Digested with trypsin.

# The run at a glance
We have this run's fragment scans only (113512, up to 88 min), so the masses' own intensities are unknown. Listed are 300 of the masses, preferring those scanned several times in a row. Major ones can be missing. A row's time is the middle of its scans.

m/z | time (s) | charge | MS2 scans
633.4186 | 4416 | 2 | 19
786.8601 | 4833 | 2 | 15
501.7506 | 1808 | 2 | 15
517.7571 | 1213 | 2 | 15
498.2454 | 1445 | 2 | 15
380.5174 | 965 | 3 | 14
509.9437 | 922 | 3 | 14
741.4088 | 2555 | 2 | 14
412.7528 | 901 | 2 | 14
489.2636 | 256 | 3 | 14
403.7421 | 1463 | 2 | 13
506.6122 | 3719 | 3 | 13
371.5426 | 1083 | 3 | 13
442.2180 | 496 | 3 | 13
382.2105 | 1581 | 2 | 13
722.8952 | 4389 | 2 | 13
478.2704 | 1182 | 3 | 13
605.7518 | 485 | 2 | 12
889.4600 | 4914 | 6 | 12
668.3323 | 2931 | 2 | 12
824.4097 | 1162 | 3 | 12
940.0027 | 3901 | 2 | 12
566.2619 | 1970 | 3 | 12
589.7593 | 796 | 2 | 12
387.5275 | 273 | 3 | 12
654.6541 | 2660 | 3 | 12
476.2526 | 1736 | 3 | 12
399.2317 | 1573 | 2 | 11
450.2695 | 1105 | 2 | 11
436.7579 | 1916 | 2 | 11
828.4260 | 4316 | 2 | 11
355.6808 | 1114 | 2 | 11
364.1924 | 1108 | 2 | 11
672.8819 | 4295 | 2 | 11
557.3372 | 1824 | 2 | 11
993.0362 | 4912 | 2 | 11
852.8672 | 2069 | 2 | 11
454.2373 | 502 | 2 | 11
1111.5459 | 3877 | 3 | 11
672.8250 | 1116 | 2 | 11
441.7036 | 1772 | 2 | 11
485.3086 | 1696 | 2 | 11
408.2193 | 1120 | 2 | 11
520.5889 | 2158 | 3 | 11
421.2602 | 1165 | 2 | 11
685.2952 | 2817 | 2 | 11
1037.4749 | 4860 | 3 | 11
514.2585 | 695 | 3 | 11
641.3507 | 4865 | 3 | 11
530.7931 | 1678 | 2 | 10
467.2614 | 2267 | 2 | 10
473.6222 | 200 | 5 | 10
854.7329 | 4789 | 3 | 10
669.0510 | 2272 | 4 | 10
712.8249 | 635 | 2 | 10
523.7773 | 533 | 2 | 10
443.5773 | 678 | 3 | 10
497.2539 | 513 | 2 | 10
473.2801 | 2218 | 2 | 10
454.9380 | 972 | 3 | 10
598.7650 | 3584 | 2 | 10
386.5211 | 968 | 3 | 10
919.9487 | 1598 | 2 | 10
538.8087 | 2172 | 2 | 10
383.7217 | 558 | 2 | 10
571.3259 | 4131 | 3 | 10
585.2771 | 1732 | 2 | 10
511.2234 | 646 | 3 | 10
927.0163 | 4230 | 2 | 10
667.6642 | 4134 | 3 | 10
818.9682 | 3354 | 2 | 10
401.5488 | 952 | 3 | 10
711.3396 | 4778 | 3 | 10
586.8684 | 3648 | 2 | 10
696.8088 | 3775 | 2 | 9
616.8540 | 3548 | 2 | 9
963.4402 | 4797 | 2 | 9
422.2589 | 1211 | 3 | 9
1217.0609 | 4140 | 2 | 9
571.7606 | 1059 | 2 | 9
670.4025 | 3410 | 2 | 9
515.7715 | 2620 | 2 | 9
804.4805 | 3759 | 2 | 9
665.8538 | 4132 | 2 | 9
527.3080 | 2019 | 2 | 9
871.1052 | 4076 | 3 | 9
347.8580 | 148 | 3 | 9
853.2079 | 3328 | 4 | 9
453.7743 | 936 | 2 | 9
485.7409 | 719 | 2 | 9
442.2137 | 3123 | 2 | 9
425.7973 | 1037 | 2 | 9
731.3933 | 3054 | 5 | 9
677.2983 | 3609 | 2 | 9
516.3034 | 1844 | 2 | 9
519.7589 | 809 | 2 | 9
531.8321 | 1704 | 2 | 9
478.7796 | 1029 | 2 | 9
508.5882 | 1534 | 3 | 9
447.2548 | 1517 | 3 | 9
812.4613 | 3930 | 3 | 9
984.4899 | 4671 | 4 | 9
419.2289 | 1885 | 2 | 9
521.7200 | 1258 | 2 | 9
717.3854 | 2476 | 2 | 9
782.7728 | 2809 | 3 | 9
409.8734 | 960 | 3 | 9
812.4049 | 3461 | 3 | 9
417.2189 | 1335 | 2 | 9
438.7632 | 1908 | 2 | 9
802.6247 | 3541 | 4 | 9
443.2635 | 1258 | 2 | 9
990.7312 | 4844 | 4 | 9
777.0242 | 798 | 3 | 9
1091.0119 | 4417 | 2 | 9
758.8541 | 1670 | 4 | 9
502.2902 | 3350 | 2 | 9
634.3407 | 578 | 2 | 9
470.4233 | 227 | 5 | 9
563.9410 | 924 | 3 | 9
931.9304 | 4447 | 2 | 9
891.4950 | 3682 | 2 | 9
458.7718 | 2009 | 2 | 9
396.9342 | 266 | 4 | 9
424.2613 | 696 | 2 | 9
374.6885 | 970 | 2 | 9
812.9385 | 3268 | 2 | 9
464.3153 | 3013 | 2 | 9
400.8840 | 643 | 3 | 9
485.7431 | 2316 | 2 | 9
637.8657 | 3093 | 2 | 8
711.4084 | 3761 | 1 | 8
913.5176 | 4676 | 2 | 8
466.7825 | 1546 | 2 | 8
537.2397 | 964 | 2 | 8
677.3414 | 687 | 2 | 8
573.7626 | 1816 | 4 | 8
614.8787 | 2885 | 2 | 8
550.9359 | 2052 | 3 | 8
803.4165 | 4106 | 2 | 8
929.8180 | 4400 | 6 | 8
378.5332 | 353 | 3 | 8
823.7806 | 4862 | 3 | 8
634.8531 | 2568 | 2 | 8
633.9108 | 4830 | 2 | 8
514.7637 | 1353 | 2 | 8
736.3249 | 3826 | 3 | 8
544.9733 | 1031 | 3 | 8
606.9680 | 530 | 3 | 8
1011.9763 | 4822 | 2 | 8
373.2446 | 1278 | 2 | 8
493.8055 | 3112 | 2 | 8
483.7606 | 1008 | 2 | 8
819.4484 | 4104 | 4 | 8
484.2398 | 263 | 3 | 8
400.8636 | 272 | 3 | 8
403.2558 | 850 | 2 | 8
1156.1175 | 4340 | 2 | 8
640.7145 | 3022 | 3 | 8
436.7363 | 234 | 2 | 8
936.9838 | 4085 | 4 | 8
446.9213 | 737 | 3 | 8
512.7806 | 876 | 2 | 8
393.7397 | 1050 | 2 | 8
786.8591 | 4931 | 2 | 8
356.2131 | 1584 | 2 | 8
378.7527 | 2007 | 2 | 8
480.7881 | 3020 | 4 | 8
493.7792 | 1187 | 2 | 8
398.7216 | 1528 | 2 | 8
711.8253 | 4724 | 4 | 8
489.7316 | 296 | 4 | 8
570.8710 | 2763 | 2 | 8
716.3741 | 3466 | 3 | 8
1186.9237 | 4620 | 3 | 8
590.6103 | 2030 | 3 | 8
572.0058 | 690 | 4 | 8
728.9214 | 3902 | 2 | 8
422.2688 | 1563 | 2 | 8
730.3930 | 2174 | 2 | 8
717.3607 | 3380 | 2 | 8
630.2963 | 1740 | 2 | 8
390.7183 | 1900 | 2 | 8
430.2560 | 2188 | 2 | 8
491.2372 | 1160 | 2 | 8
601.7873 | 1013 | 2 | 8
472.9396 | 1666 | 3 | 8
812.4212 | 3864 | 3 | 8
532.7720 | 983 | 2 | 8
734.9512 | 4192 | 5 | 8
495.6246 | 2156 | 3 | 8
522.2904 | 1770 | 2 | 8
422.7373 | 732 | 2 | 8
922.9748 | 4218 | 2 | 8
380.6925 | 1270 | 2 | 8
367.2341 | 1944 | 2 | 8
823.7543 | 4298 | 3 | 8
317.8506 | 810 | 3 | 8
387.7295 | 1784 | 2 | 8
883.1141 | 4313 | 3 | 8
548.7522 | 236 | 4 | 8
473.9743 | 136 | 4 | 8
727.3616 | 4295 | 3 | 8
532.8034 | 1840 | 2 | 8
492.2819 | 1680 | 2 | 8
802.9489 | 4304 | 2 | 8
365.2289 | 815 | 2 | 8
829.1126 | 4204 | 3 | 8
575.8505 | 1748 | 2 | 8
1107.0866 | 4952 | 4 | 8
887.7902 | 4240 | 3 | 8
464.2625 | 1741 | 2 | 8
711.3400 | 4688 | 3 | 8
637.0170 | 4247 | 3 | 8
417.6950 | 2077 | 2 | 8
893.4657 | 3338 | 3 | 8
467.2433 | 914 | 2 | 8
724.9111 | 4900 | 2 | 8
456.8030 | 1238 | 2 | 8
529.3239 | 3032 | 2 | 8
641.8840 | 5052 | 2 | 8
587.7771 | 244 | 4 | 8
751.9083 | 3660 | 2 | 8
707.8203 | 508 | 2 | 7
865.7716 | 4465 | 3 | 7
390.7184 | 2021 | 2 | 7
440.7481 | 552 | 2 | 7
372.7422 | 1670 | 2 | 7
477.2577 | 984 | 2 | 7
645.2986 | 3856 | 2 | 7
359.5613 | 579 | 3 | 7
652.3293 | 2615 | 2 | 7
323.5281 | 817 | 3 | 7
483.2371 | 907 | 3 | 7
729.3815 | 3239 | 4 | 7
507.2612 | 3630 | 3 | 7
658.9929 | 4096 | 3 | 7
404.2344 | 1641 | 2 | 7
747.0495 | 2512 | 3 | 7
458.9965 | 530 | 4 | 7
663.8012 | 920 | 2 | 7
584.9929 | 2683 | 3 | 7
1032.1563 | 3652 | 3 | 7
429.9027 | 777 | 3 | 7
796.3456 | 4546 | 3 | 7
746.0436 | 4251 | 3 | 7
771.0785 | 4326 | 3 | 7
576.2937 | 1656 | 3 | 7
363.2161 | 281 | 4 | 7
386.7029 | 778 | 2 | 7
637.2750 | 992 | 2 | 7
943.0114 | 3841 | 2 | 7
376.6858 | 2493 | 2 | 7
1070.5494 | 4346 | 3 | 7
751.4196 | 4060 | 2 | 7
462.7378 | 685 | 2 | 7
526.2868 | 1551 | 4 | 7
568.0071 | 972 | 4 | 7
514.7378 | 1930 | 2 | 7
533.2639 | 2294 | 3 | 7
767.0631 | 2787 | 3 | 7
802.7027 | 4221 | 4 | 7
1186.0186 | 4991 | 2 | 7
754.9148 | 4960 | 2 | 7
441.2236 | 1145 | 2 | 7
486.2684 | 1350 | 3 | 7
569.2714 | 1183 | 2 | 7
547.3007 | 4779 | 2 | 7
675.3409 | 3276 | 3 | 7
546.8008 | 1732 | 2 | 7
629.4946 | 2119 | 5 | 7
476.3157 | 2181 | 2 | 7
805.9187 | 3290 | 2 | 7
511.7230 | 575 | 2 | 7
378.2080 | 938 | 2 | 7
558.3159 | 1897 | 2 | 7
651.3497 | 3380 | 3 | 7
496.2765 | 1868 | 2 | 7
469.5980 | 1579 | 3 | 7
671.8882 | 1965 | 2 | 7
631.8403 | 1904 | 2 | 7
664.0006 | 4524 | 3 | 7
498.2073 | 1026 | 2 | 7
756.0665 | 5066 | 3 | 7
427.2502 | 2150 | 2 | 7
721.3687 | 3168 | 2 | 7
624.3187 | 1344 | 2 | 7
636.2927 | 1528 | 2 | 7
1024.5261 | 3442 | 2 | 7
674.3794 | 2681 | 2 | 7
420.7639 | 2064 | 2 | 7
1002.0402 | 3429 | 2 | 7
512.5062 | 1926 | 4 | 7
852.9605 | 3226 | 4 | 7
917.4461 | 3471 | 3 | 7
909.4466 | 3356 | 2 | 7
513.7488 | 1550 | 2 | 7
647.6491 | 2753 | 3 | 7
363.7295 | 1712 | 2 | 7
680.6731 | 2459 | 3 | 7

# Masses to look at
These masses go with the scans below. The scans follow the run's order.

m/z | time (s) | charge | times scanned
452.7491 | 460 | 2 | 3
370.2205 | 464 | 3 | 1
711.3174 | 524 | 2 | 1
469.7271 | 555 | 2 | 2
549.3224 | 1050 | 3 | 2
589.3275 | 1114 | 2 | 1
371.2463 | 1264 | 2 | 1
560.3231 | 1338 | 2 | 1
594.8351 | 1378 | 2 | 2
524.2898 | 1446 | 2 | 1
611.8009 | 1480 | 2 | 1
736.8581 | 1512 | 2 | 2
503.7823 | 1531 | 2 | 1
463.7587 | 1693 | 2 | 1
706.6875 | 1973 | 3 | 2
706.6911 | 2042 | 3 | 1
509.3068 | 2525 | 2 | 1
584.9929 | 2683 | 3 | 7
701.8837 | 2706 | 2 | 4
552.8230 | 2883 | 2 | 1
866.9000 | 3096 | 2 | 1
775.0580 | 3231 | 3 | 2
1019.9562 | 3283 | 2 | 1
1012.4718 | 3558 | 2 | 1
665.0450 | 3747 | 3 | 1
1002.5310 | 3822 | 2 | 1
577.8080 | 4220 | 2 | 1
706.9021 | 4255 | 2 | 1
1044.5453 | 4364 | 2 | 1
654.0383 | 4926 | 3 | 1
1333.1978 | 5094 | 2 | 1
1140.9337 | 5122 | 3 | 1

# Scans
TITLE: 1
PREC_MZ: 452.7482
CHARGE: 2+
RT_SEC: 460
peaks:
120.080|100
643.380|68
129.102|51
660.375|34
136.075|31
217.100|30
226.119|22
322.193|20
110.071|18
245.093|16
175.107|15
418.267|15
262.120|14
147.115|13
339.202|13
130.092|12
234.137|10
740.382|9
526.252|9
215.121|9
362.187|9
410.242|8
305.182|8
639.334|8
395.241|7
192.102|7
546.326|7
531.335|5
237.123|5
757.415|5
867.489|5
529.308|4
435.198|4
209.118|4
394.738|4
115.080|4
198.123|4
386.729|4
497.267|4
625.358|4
Best match: FNPQIASK (99%)
Assignments: immonium F (120.080); y1-H2O+ (129.102); y1+ (147.115); int. PQ-CO (198.123); int. PQ (226.119); b2-NH3+ (245.093); b2+ (262.120); y3+ (305.182); y6++ (322.193); int. PQI (339.202); int. PQIA (410.242); y4+ (418.267); y5+ (546.326); y6-H2O+ (625.358); y6+ (643.380); b7-H2O+ (740.382); y7+ (757.415)

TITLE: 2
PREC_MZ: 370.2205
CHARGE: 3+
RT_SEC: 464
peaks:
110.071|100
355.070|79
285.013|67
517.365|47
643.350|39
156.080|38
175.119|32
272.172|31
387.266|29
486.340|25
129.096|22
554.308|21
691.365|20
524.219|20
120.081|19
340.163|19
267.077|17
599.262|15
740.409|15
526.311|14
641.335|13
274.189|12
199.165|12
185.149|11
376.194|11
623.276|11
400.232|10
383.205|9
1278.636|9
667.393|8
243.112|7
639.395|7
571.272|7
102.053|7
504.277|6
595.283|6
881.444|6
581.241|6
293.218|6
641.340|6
Best match: no confident match

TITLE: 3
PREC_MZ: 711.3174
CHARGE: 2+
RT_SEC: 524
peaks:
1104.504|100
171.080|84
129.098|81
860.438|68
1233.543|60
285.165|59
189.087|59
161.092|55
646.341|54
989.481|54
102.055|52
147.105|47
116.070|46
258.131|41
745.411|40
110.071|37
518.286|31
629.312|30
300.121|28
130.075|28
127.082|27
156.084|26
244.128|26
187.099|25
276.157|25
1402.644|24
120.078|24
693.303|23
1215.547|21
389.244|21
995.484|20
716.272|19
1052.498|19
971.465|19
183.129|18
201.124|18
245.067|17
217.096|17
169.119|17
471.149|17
Best match: STEDEDVQEIEK (99%)
Assignments: immonium E (102.055); a2+ (161.092); b2+ (189.087); y2+ (276.157); b3-H2O+ (300.121); y3+ (389.244); y4+ (518.286); y5-NH3+ (629.312); y5+ (646.341); y6+ (745.411); y7+ (860.438); y8-H2O+ (971.465); y8+ (989.481); y9+ (1104.504); y10-H2O+ (1215.547); y10+ (1233.543)

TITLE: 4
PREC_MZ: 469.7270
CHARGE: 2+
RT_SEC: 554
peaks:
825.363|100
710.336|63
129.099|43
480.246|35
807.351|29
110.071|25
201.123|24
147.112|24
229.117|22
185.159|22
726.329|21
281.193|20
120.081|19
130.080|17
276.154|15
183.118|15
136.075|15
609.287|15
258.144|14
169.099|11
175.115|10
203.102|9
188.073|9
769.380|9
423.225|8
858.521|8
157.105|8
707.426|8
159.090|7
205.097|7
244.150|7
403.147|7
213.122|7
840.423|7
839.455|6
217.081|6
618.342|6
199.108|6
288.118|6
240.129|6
Best match: IDTEGFEK (99%)
Assignments: immonium F (120.081); y1+ (147.112); a2+ (201.123); int. GF (205.097); int. DT (217.081); b2+ (229.117); y2-H2O+ (258.144); y2+ (276.154); int. TEG (288.118); int. DTEG (403.147); y3+ (423.225); y4+ (480.246); y5+ (609.287); y6+ (710.336); y7-H2O+ (807.351); y7+ (825.363)

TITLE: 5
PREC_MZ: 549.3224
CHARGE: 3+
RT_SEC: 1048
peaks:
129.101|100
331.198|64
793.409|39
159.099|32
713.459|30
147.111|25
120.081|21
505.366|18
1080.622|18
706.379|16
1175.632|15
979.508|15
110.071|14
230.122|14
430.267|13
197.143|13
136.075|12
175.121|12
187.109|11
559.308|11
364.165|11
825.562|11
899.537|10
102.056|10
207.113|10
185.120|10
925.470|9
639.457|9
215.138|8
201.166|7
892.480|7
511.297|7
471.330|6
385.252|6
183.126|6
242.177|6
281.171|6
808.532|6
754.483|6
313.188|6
Best match: KLTKPVSVSFEVPSK (99%)
Assignments: immonium E (102.056); immonium F (120.081); y1-H2O+ (129.101); y1+ (147.111); y3-H2O+ (313.188); y3+ (331.198); y4+ (430.267); b4+ (471.330); y5+ (559.308); y6+ (706.379); b7+ (754.483); y7+ (793.409); y8+ (892.480); y9+ (979.508); y11+ (1175.632)

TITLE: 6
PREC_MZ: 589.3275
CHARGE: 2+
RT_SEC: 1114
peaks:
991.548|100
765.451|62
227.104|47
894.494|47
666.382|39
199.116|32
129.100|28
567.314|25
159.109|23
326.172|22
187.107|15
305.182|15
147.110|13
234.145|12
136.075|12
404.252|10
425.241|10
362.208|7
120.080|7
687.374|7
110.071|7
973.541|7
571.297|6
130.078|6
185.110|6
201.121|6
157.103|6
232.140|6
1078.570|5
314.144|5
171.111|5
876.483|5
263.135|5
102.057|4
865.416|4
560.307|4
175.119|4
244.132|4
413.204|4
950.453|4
Best match: VSPEVVYVASK (99%)
Assignments: immonium E (102.057); immonium Y (136.075); y1+ (147.110); int. VA (171.111); b2+ (187.107); int. PE (227.104); y2+ (234.145); y3+ (305.182); int. PEV (326.172); int. VVY (362.208); y4+ (404.252); b4+ (413.204); int. PEVV (425.241); y5+ (567.314); y6+ (666.382); int. PEVVYV (687.374); y7+ (765.451); y8-H2O+ (876.483); y8+ (894.494); y9-H2O+ (973.541); y9+ (991.548); y10+ (1078.570)

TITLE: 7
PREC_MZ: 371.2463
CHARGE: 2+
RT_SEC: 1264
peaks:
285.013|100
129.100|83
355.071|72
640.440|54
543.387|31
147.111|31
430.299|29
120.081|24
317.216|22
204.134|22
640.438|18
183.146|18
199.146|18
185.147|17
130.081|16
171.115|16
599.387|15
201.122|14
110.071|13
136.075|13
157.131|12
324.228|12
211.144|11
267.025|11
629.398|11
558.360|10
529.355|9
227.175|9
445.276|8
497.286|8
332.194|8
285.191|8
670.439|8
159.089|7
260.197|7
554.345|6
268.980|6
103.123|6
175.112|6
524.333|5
Best match: TPLLLGK (98%)
Assignments: y1-H2O+ (129.100); y1+ (147.111); a2+ (171.115); y2+ (204.134); y3+ (317.216); int. PLL (324.228); y4+ (430.299); y5+ (543.387); y6+ (640.438)

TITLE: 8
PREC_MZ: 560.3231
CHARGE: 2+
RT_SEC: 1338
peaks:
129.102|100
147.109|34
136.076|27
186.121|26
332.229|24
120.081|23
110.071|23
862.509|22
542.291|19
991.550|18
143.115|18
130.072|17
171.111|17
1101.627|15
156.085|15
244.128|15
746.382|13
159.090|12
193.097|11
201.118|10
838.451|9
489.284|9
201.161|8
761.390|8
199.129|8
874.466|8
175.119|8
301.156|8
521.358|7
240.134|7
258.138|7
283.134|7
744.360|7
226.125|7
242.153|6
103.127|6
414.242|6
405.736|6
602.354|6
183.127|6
Best match: KEFLNELVK (99%)
Assignments: immonium F (120.081); y1-H2O+ (129.102); b2-H2O+ (240.134); y5+ (602.354); b6-NH3+ (744.360); b6+ (761.390); y7+ (862.509); b7+ (874.466); y8+ (991.550)

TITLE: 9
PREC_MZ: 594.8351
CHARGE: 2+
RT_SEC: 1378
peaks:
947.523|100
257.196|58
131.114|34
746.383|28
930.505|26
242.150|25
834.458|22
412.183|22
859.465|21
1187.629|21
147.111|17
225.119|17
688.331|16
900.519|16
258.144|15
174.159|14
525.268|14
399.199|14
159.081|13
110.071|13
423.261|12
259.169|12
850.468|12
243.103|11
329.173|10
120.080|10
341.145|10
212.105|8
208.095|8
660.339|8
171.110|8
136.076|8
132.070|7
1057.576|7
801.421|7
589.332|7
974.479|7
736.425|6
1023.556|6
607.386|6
Best match: IQPNEAIYLK (99%)
Assignments: immonium Y (136.076); y1+ (147.111); b2+ (242.150); int. PNE (341.145); int. PNEA (412.183); y3+ (423.261); int. PNEAI (525.268); y5+ (607.386); int. PNEAIY (688.331); y6+ (736.425); y7+ (850.468); y8+ (947.523); y9-H2O+ (1057.576)

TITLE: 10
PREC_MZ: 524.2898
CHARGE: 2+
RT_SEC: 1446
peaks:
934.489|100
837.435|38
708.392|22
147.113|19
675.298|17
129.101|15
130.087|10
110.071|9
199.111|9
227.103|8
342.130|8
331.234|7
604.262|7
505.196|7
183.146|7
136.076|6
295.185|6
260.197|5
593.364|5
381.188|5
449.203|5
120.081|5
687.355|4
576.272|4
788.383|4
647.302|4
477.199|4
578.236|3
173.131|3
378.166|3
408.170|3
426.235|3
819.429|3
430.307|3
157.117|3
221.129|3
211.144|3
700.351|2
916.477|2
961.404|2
Best match: LPEDYVAIK (99%)
Assignments: y1-H2O+ (129.101); y1-NH3+ (130.087); immonium Y (136.076); y1+ (147.113); b2+ (211.144); int. PE (227.103); y2+ (260.197); y3+ (331.234); int. PED (342.130); int. DYV (378.166); y4+ (430.307); int. DYVA (449.203); int. PEDY (505.196); y5+ (593.364); int. PEDYV (604.262); int. PEDYVA (675.298); y6+ (708.392); b7+ (788.383); y7-H2O+ (819.429); y7+ (837.435); y8-H2O+ (916.477); y8+ (934.489)

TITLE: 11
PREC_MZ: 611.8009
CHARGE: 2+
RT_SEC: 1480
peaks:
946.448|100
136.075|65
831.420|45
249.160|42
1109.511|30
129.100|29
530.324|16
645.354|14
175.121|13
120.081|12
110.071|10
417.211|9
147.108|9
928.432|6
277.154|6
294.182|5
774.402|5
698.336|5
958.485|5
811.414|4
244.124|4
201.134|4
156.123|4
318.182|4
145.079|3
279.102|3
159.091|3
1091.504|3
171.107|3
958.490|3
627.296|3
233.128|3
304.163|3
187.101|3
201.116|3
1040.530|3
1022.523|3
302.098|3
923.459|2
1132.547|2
Best match: LYDGEDIIER (99%)
Assignments: immonium Y (136.075); y1+ (175.121); a2+ (249.160); b2+ (277.154); int. DGE (302.098); y2+ (304.163); y4+ (530.324); y5+ (645.354); y6+ (774.402); y7+ (831.420); y8-H2O+ (928.432); y8+ (946.448); y9-H2O+ (1091.504); y9+ (1109.511)

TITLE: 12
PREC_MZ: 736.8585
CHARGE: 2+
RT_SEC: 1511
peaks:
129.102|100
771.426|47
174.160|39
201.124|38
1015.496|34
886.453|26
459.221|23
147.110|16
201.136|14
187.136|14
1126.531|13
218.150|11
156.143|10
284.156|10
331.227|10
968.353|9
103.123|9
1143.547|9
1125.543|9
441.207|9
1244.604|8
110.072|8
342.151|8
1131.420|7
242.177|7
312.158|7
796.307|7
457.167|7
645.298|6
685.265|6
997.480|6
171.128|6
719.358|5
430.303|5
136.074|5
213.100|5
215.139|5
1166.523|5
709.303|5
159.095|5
Best match: DLTQEDPDEVIAK (99%)
Assignments: y1-H2O+ (129.102); a2+ (201.124); int. LT (215.139); y2+ (218.150); b3-H2O+ (312.158); y4+ (430.303); b6-NH3+ (685.265); y7+ (771.426); y8+ (886.453); y9-H2O+ (997.480); y9+ (1015.496); y10-H2O+ (1125.543); y10-NH3+ (1126.531); y10+ (1143.547); y11+ (1244.604)

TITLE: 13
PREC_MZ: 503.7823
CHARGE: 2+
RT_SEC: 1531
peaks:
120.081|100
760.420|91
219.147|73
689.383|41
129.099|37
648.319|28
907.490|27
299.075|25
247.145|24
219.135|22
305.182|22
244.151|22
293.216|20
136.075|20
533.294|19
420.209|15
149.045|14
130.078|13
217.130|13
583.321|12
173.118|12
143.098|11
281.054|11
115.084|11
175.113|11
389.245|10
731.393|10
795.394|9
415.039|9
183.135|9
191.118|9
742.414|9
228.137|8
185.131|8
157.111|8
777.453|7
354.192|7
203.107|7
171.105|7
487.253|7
Best match: VFAGVLDGTK (99%)
Assignments: immonium F (120.081); a2+ (219.147); b2+ (247.145); y3+ (305.182); y4+ (420.209); y5+ (533.294); y7+ (689.383); y8-H2O+ (742.414); y8+ (760.420); y9+ (907.490)

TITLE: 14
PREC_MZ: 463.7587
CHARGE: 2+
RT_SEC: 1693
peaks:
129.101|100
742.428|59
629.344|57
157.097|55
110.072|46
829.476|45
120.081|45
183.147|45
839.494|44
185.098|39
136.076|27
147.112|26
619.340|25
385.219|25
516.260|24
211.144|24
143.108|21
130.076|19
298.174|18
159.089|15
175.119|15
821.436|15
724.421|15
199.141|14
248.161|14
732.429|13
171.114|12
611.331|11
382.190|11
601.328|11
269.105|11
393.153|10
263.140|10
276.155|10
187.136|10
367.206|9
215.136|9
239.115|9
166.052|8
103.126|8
Best match: SPLLMHTK (99%)
Assignments: immonium H (110.072); y1-H2O+ (129.101); y1+ (147.112); a2+ (157.097); int. PL (211.144); int. HT (239.115); y2+ (248.161); int. MH (269.105); b3+ (298.174); y3-H2O+ (367.206); int. LMH (382.190); y3+ (385.219); y4+ (516.260); y5-H2O+ (611.331); y5+ (629.344); y6-H2O+ (724.421); y6+ (742.428)

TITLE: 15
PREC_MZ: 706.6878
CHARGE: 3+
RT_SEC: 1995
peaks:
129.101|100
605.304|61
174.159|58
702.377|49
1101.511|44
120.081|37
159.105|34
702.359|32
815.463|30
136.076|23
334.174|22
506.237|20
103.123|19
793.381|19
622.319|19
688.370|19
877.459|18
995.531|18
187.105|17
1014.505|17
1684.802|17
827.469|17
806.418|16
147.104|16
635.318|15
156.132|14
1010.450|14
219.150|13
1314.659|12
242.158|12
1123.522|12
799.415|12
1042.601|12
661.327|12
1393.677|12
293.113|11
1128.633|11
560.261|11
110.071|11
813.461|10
Best match: RSFDVPPPVIDDASPYSQK (90%)
Assignments: immonium F (120.081); y1-H2O+ (129.101); immonium Y (136.076); b3-H2O++ (187.105); b4+ (506.237); b5+ (605.304); y5+ (622.319); b12-NH3++ (661.327); b6+ (702.359); b7+ (799.415); b9+ (995.531); y9+ (1010.450); y10+ (1123.522)

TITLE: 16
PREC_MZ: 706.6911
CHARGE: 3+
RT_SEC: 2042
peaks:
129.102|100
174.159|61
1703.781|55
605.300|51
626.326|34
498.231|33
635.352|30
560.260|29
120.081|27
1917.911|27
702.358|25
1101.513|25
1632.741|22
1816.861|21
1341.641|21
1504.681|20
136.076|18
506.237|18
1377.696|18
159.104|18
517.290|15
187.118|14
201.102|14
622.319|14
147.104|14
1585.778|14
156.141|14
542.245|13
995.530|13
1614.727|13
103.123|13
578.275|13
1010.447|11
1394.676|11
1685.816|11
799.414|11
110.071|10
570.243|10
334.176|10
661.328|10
The same precursor as scan 15. The peaks in common include that scan's b4+, b5+, b6+, b7+, b9+, y5+ and y9+.
Best match: RSFDVPPPVIDDASPYSQK (90%)
Assignments: immonium F (120.081); y1-H2O+ (129.102); immonium Y (136.076); b4+ (506.237); b5+ (605.300); y5+ (622.319); b12-NH3++ (661.328); b6+ (702.358); b7+ (799.414); b9+ (995.530); y9+ (1010.447)

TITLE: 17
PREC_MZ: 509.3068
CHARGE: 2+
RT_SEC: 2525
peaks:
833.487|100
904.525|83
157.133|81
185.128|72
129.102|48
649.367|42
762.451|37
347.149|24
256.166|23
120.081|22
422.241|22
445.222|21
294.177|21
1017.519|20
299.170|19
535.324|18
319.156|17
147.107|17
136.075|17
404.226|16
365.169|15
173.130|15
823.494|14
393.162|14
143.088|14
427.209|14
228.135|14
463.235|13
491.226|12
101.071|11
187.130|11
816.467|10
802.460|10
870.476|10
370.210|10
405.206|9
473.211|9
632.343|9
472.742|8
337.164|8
Best match: IAALNLQFK (99%)
Assignments: immonium Q (101.071); immonium F (120.081); y1-H2O+ (129.102); a2+ (157.133); b2+ (185.128); int. LN (228.135); b3+ (256.166); int. ALN (299.170); int. AALN (370.210); y3-H2O+ (404.226); y3+ (422.241); y4+ (535.324); y5-NH3+ (632.343); y5+ (649.367); y6+ (762.451); y7-NH3+ (816.467); y7+ (833.487); y8+ (904.525)

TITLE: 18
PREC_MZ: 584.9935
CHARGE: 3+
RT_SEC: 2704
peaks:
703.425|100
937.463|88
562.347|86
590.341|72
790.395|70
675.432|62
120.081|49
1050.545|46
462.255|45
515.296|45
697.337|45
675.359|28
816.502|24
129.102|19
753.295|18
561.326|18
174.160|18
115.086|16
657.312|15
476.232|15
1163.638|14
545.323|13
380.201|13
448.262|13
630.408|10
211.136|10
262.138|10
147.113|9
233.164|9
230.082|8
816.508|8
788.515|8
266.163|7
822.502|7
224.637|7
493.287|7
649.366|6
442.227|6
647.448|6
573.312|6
Best match: KHNPLILFDNVISDK (99%)
Assignments: immonium F (120.081); y1-H2O+ (129.102); y1+ (147.113); y2+ (262.138); b2+ (266.163); b3+ (380.201); int. DNVI (442.227); y4+ (462.255); y5+ (561.326); a5+ (562.347); b5-NH3+ (573.312); b5+ (590.341); y6+ (675.359); a6+ (675.432); b6+ (703.425); a7+ (788.515); y7+ (790.395); b7+ (816.508); y8+ (937.463); y9+ (1050.545); y10+ (1163.638)

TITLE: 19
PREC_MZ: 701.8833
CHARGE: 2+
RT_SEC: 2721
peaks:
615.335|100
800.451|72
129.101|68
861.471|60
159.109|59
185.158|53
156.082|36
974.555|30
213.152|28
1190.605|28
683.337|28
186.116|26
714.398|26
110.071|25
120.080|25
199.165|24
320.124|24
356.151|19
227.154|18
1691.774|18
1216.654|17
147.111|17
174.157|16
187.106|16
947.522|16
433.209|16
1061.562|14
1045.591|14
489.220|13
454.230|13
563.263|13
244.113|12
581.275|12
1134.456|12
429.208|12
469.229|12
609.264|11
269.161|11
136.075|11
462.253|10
Best match: IVENFPQLDLSK (99%)
Assignments: immonium F (120.080); y1-H2O+ (129.101); y1+ (147.111); int. PQLD (454.230); y4+ (462.253); b6-NH3+ (683.337); y7+ (800.451); y8+ (947.522); y9+ (1061.562); y10+ (1190.605)

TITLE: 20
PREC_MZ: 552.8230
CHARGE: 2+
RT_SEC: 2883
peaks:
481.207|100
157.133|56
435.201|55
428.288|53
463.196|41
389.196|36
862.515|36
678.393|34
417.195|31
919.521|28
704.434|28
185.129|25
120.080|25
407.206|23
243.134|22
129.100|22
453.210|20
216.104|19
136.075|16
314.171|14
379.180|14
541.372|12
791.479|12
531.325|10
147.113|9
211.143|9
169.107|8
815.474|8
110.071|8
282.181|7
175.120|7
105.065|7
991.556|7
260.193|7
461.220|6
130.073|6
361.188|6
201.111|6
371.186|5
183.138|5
Best match: LEAIFLGVSR (95%)
Assignments: immonium F (120.080); y1+ (175.120); b2+ (243.134); b3+ (314.171); y5+ (531.325); y6+ (678.393); y7+ (791.479); y8+ (862.515); y9+ (991.556)

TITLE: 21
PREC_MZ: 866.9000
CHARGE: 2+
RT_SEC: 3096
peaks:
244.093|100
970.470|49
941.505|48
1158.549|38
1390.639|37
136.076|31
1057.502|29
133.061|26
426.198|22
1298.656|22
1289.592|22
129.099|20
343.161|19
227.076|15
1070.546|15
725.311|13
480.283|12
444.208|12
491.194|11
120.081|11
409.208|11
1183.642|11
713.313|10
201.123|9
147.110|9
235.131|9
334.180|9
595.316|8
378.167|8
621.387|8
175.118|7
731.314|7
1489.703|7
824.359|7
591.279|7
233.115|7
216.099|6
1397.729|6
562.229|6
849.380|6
Best match: DQVTMTSPFMDAYVK (99%)
Assignments: immonium F (120.081); immonium Y (136.076); y1+ (147.110); int. VT (201.123); a2+ (216.099); b2+ (244.093); b3+ (343.161); b4-H2O+ (426.198); b4+ (444.208); y4+ (480.283); int. PFMD (491.194); int. PFMDA (562.229); y8+ (970.470); y9+ (1057.502); y10+ (1158.549); y11+ (1289.592); y12+ (1390.639); y13+ (1489.703)
Further peaks fit a co-eluting peptide: AVYVDLEPNVIDEVR (2+, m/z 865.95): y1+ (175.118); y8+ (941.505); y9+ (1070.546); y11+ (1298.656); y12+ (1397.729)

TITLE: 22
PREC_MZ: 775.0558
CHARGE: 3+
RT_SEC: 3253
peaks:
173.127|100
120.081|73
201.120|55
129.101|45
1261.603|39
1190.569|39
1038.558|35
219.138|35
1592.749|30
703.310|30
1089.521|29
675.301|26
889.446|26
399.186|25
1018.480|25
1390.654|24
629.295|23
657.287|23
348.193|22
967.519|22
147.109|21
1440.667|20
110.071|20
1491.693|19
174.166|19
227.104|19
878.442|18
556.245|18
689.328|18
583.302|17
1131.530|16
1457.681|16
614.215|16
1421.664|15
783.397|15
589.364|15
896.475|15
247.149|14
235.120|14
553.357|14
Best match: SIFVGNITTEATAESLEEHFK (99%)
Assignments: immonium H (110.071); immonium F (120.081); y1-H2O+ (129.101); a2+ (173.127); b2+ (201.120); b3+ (348.193); y5+ (689.328); y7+ (889.446); y8+ (1018.480); y9+ (1089.521); y10+ (1190.569); y11+ (1261.603); y12+ (1390.654); y13+ (1491.693); y14+ (1592.749)

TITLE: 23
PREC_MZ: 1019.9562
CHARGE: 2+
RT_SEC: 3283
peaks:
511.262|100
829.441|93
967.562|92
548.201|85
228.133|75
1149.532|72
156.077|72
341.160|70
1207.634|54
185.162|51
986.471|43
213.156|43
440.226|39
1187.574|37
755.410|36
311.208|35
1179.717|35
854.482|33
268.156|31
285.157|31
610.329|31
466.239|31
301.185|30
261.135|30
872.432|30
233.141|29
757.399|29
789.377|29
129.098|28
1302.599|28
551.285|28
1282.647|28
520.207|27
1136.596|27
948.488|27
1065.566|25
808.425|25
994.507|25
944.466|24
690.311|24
Best match: M(ox)LAGEAFDGWDPDLVTER via the M+1 peak (60%); or anything else (40%)
Assignments: y7+ (829.441); y8+ (944.466); y10+ (1187.574); y11+ (1302.599)

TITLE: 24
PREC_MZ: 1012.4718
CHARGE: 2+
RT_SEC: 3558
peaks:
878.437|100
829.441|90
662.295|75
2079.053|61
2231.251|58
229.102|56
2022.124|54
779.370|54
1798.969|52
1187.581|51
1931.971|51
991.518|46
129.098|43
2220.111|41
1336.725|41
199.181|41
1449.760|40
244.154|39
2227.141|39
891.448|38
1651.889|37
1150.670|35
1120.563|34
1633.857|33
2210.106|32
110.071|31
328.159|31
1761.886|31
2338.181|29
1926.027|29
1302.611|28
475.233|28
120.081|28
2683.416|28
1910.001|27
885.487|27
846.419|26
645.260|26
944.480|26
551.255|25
Best match: MLAGEAFDGWDPDLVTER via the M+2 peak (60%); or anything else (40%)
Assignments: immonium F (120.081); y7+ (829.441); y8+ (944.480); y10+ (1187.581); y11+ (1302.611)

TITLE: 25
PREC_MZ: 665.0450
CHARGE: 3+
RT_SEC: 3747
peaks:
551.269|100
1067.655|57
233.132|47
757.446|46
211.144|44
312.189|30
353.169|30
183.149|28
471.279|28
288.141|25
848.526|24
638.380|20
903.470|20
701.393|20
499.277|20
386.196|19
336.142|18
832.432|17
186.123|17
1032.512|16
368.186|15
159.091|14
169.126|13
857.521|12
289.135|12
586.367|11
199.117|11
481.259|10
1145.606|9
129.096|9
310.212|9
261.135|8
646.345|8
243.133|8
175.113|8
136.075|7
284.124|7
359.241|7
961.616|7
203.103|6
Best match: KPLVAEPILEAMDQVAIR (90%)
Assignments: b4-NH3++ (211.144); int. PLV (310.212); y3+ (359.241); y5+ (586.367); b6+ (638.380); y6+ (701.393); y7+ (832.432); b8+ (848.526); y8+ (903.470); b9+ (961.616); y9+ (1032.512); y10+ (1145.606)

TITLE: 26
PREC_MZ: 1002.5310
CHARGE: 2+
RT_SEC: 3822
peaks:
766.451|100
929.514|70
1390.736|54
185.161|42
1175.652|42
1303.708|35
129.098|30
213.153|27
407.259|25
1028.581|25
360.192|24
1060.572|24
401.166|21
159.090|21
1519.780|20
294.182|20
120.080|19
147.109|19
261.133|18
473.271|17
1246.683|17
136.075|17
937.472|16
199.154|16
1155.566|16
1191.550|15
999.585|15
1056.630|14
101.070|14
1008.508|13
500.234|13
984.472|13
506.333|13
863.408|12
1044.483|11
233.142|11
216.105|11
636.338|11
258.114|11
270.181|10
Best match: IVGSQESGAFVYPYVIFK (99%)
Assignments: immonium Q (101.070); immonium F (120.080); immonium Y (136.075); a2+ (185.161); b3+ (270.181); y2+ (294.182); int. VYP (360.192); y4+ (506.333); y6+ (766.451); y7+ (929.514); y17-NH3++ (937.472); y8+ (1028.581); y9+ (1175.652); y10+ (1246.683); y11+ (1303.708); y12+ (1390.736); y13+ (1519.780)

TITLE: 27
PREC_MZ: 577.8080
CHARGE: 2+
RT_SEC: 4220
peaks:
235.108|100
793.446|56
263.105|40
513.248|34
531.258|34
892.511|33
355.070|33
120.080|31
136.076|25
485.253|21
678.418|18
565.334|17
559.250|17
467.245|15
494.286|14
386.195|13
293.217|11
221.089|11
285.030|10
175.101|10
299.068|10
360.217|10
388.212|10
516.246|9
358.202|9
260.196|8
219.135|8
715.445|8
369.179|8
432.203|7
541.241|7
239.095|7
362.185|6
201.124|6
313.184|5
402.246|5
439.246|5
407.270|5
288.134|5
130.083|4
Best match: DFVDIASFIK (99%)
Assignments: immonium F (120.080); a2+ (235.108); y2+ (260.196); b2+ (263.105); y3+ (407.270); y5+ (565.334); y6+ (678.418); y7+ (793.446); y8+ (892.511)

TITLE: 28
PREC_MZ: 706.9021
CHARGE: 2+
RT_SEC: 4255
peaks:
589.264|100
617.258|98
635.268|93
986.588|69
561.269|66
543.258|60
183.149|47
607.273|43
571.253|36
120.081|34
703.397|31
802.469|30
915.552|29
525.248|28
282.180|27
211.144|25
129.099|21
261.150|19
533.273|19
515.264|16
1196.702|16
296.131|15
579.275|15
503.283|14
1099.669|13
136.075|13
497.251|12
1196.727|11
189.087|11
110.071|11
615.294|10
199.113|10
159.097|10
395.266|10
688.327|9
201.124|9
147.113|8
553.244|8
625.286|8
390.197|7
Best match: DTPIALVSILENK (99%)
Assignments: y1+ (147.113); a2+ (189.087); int. PIA (282.180); y3+ (390.197); int. PIAL (395.266); y4+ (503.283); y6+ (703.397); y7+ (802.469); y8+ (915.552); y9+ (986.588); y10+ (1099.669); y11+ (1196.727)

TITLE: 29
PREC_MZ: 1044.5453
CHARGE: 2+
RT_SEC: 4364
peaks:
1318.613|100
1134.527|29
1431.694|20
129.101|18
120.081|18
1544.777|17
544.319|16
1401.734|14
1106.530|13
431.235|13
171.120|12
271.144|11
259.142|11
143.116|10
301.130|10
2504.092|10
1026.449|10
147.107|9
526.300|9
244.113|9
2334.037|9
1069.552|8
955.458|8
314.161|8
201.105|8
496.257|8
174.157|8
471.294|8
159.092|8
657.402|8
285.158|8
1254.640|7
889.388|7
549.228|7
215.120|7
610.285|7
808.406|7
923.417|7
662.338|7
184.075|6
Best match: LSMVILLPDSIEDESTGLR (90%)
Assignments: b4+ (431.235); b5-H2O+ (526.300); b5+ (544.319); b6+ (657.402); y6+ (662.338); y8-NH3+ (889.388); y10+ (1106.530); y12+ (1318.613); y13+ (1431.694); y14+ (1544.777)

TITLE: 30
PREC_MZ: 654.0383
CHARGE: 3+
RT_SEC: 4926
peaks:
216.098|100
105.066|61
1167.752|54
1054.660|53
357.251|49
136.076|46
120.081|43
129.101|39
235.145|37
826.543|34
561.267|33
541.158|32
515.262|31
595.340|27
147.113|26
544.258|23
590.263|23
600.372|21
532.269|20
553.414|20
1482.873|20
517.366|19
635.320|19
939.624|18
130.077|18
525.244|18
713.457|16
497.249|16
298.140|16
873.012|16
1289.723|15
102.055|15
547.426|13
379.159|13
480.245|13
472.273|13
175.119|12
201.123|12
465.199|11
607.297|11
Best match: SQYVDSIIDILIKDPLK (99%)
Assignments: y1-H2O+ (129.101); immonium Y (136.076); y1+ (147.113); int. SI (201.123); b2+ (216.098); y3+ (357.251); b3+ (379.159); int. YVDS (465.199); y4+ (472.273); y5+ (600.372); y6+ (713.457); y7+ (826.543); y15++ (873.012); y8+ (939.624); y9+ (1054.660); y10+ (1167.752); y13+ (1482.873)

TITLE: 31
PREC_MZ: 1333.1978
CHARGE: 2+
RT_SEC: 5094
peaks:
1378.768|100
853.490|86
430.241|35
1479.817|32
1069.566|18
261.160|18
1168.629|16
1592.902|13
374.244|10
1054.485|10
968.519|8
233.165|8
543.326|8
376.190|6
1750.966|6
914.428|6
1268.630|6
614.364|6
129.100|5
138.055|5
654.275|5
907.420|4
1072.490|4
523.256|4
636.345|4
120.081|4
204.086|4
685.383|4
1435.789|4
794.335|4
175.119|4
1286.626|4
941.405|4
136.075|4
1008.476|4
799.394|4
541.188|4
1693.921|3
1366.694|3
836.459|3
Best match: LFLFDYDGTLTPIVTDPAAAIPSAR via the M+1 peak (99%)
Assignments: immonium F (120.081); immonium Y (136.075); y1+ (175.119); a2+ (233.165); b2+ (261.160); b3+ (374.244); y4+ (430.241); int. FLFD (523.256); y5+ (543.326); y6+ (614.364); b5+ (636.345); b6+ (799.394); y9-NH3+ (836.459); y9+ (853.490); b7+ (914.428); y10+ (968.519); b9-H2O+ (1054.485); y11+ (1069.566); b9+ (1072.490); y12+ (1168.629); b11-H2O+ (1268.630); b11+ (1286.626); y14+ (1378.768); y15+ (1479.817); y16+ (1592.902); y18+ (1750.966)

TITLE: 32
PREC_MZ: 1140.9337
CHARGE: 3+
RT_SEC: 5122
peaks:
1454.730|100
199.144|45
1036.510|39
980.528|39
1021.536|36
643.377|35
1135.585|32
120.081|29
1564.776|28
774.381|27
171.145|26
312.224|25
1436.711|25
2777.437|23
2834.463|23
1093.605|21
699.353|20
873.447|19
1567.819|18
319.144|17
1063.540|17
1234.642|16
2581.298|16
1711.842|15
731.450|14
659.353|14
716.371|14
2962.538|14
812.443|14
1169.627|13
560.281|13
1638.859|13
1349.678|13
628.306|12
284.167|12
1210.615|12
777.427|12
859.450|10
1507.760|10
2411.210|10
Best match: VVIFGAGPVGLVTGNVASAFGASDVVYVDVFEHK (99%)
Assignments: immonium F (120.081); b2+ (199.144); y2+ (284.167); b3+ (312.224); y4+ (560.281); y5+ (659.353); y6+ (774.381); y7+ (873.447); y8+ (1036.510); y9+ (1135.585); y10+ (1234.642); y11+ (1349.678); y12+ (1436.711); y13+ (1507.760); y14+ (1564.776); y15+ (1711.842); y23+ (2411.210); y25+ (2581.298); y27+ (2777.437); y28+ (2834.463); y30+ (2962.538)

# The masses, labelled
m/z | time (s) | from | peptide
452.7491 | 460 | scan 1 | FNPQIASK
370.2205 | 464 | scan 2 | unknown
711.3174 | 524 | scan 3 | STEDEDVQEIEK
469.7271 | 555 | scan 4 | IDTEGFEK
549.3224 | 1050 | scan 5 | KLTKPVSVSFEVPSK
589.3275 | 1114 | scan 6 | VSPEVVYVASK
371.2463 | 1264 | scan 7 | TPLLLGK
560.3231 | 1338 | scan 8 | KEFLNELVK
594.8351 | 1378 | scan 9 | IQPNEAIYLK
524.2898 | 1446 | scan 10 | LPEDYVAIK
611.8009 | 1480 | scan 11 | LYDGEDIIER
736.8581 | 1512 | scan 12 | DLTQEDPDEVIAK
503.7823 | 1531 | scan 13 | VFAGVLDGTK
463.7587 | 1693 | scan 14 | SPLLMHTK
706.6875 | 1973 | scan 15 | RSFDVPPPVIDDASPYSQK
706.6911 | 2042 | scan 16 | RSFDVPPPVIDDASPYSQK
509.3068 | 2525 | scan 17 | IAALNLQFK
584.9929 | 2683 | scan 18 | KHNPLILFDNVISDK
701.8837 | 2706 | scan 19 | IVENFPQLDLSK
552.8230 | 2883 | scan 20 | LEAIFLGVSR
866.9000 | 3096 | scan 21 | DQVTMTSPFMDAYVK
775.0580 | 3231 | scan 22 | SIFVGNITTEATAESLEEHFK
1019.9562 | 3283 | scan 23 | M(ox)LAGEAFDGWDPDLVTER via the M+1 peak (uncertain)
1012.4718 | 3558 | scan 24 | MLAGEAFDGWDPDLVTER via the M+2 peak (uncertain)
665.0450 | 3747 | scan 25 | KPLVAEPILEAMDQVAIR
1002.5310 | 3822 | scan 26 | IVGSQESGAFVYPYVIFK
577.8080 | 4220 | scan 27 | DFVDIASFIK
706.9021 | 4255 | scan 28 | DTPIALVSILENK
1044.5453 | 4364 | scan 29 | LSMVILLPDSIEDESTGLR
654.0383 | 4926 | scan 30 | SQYVDSIIDILIKDPLK
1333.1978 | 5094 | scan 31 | LFLFDYDGTLTPIVTDPAAAIPSAR via the M+1 peak
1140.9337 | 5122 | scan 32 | VVIFGAGPVGLVTGNVASAFGASDVVYVDVFEHK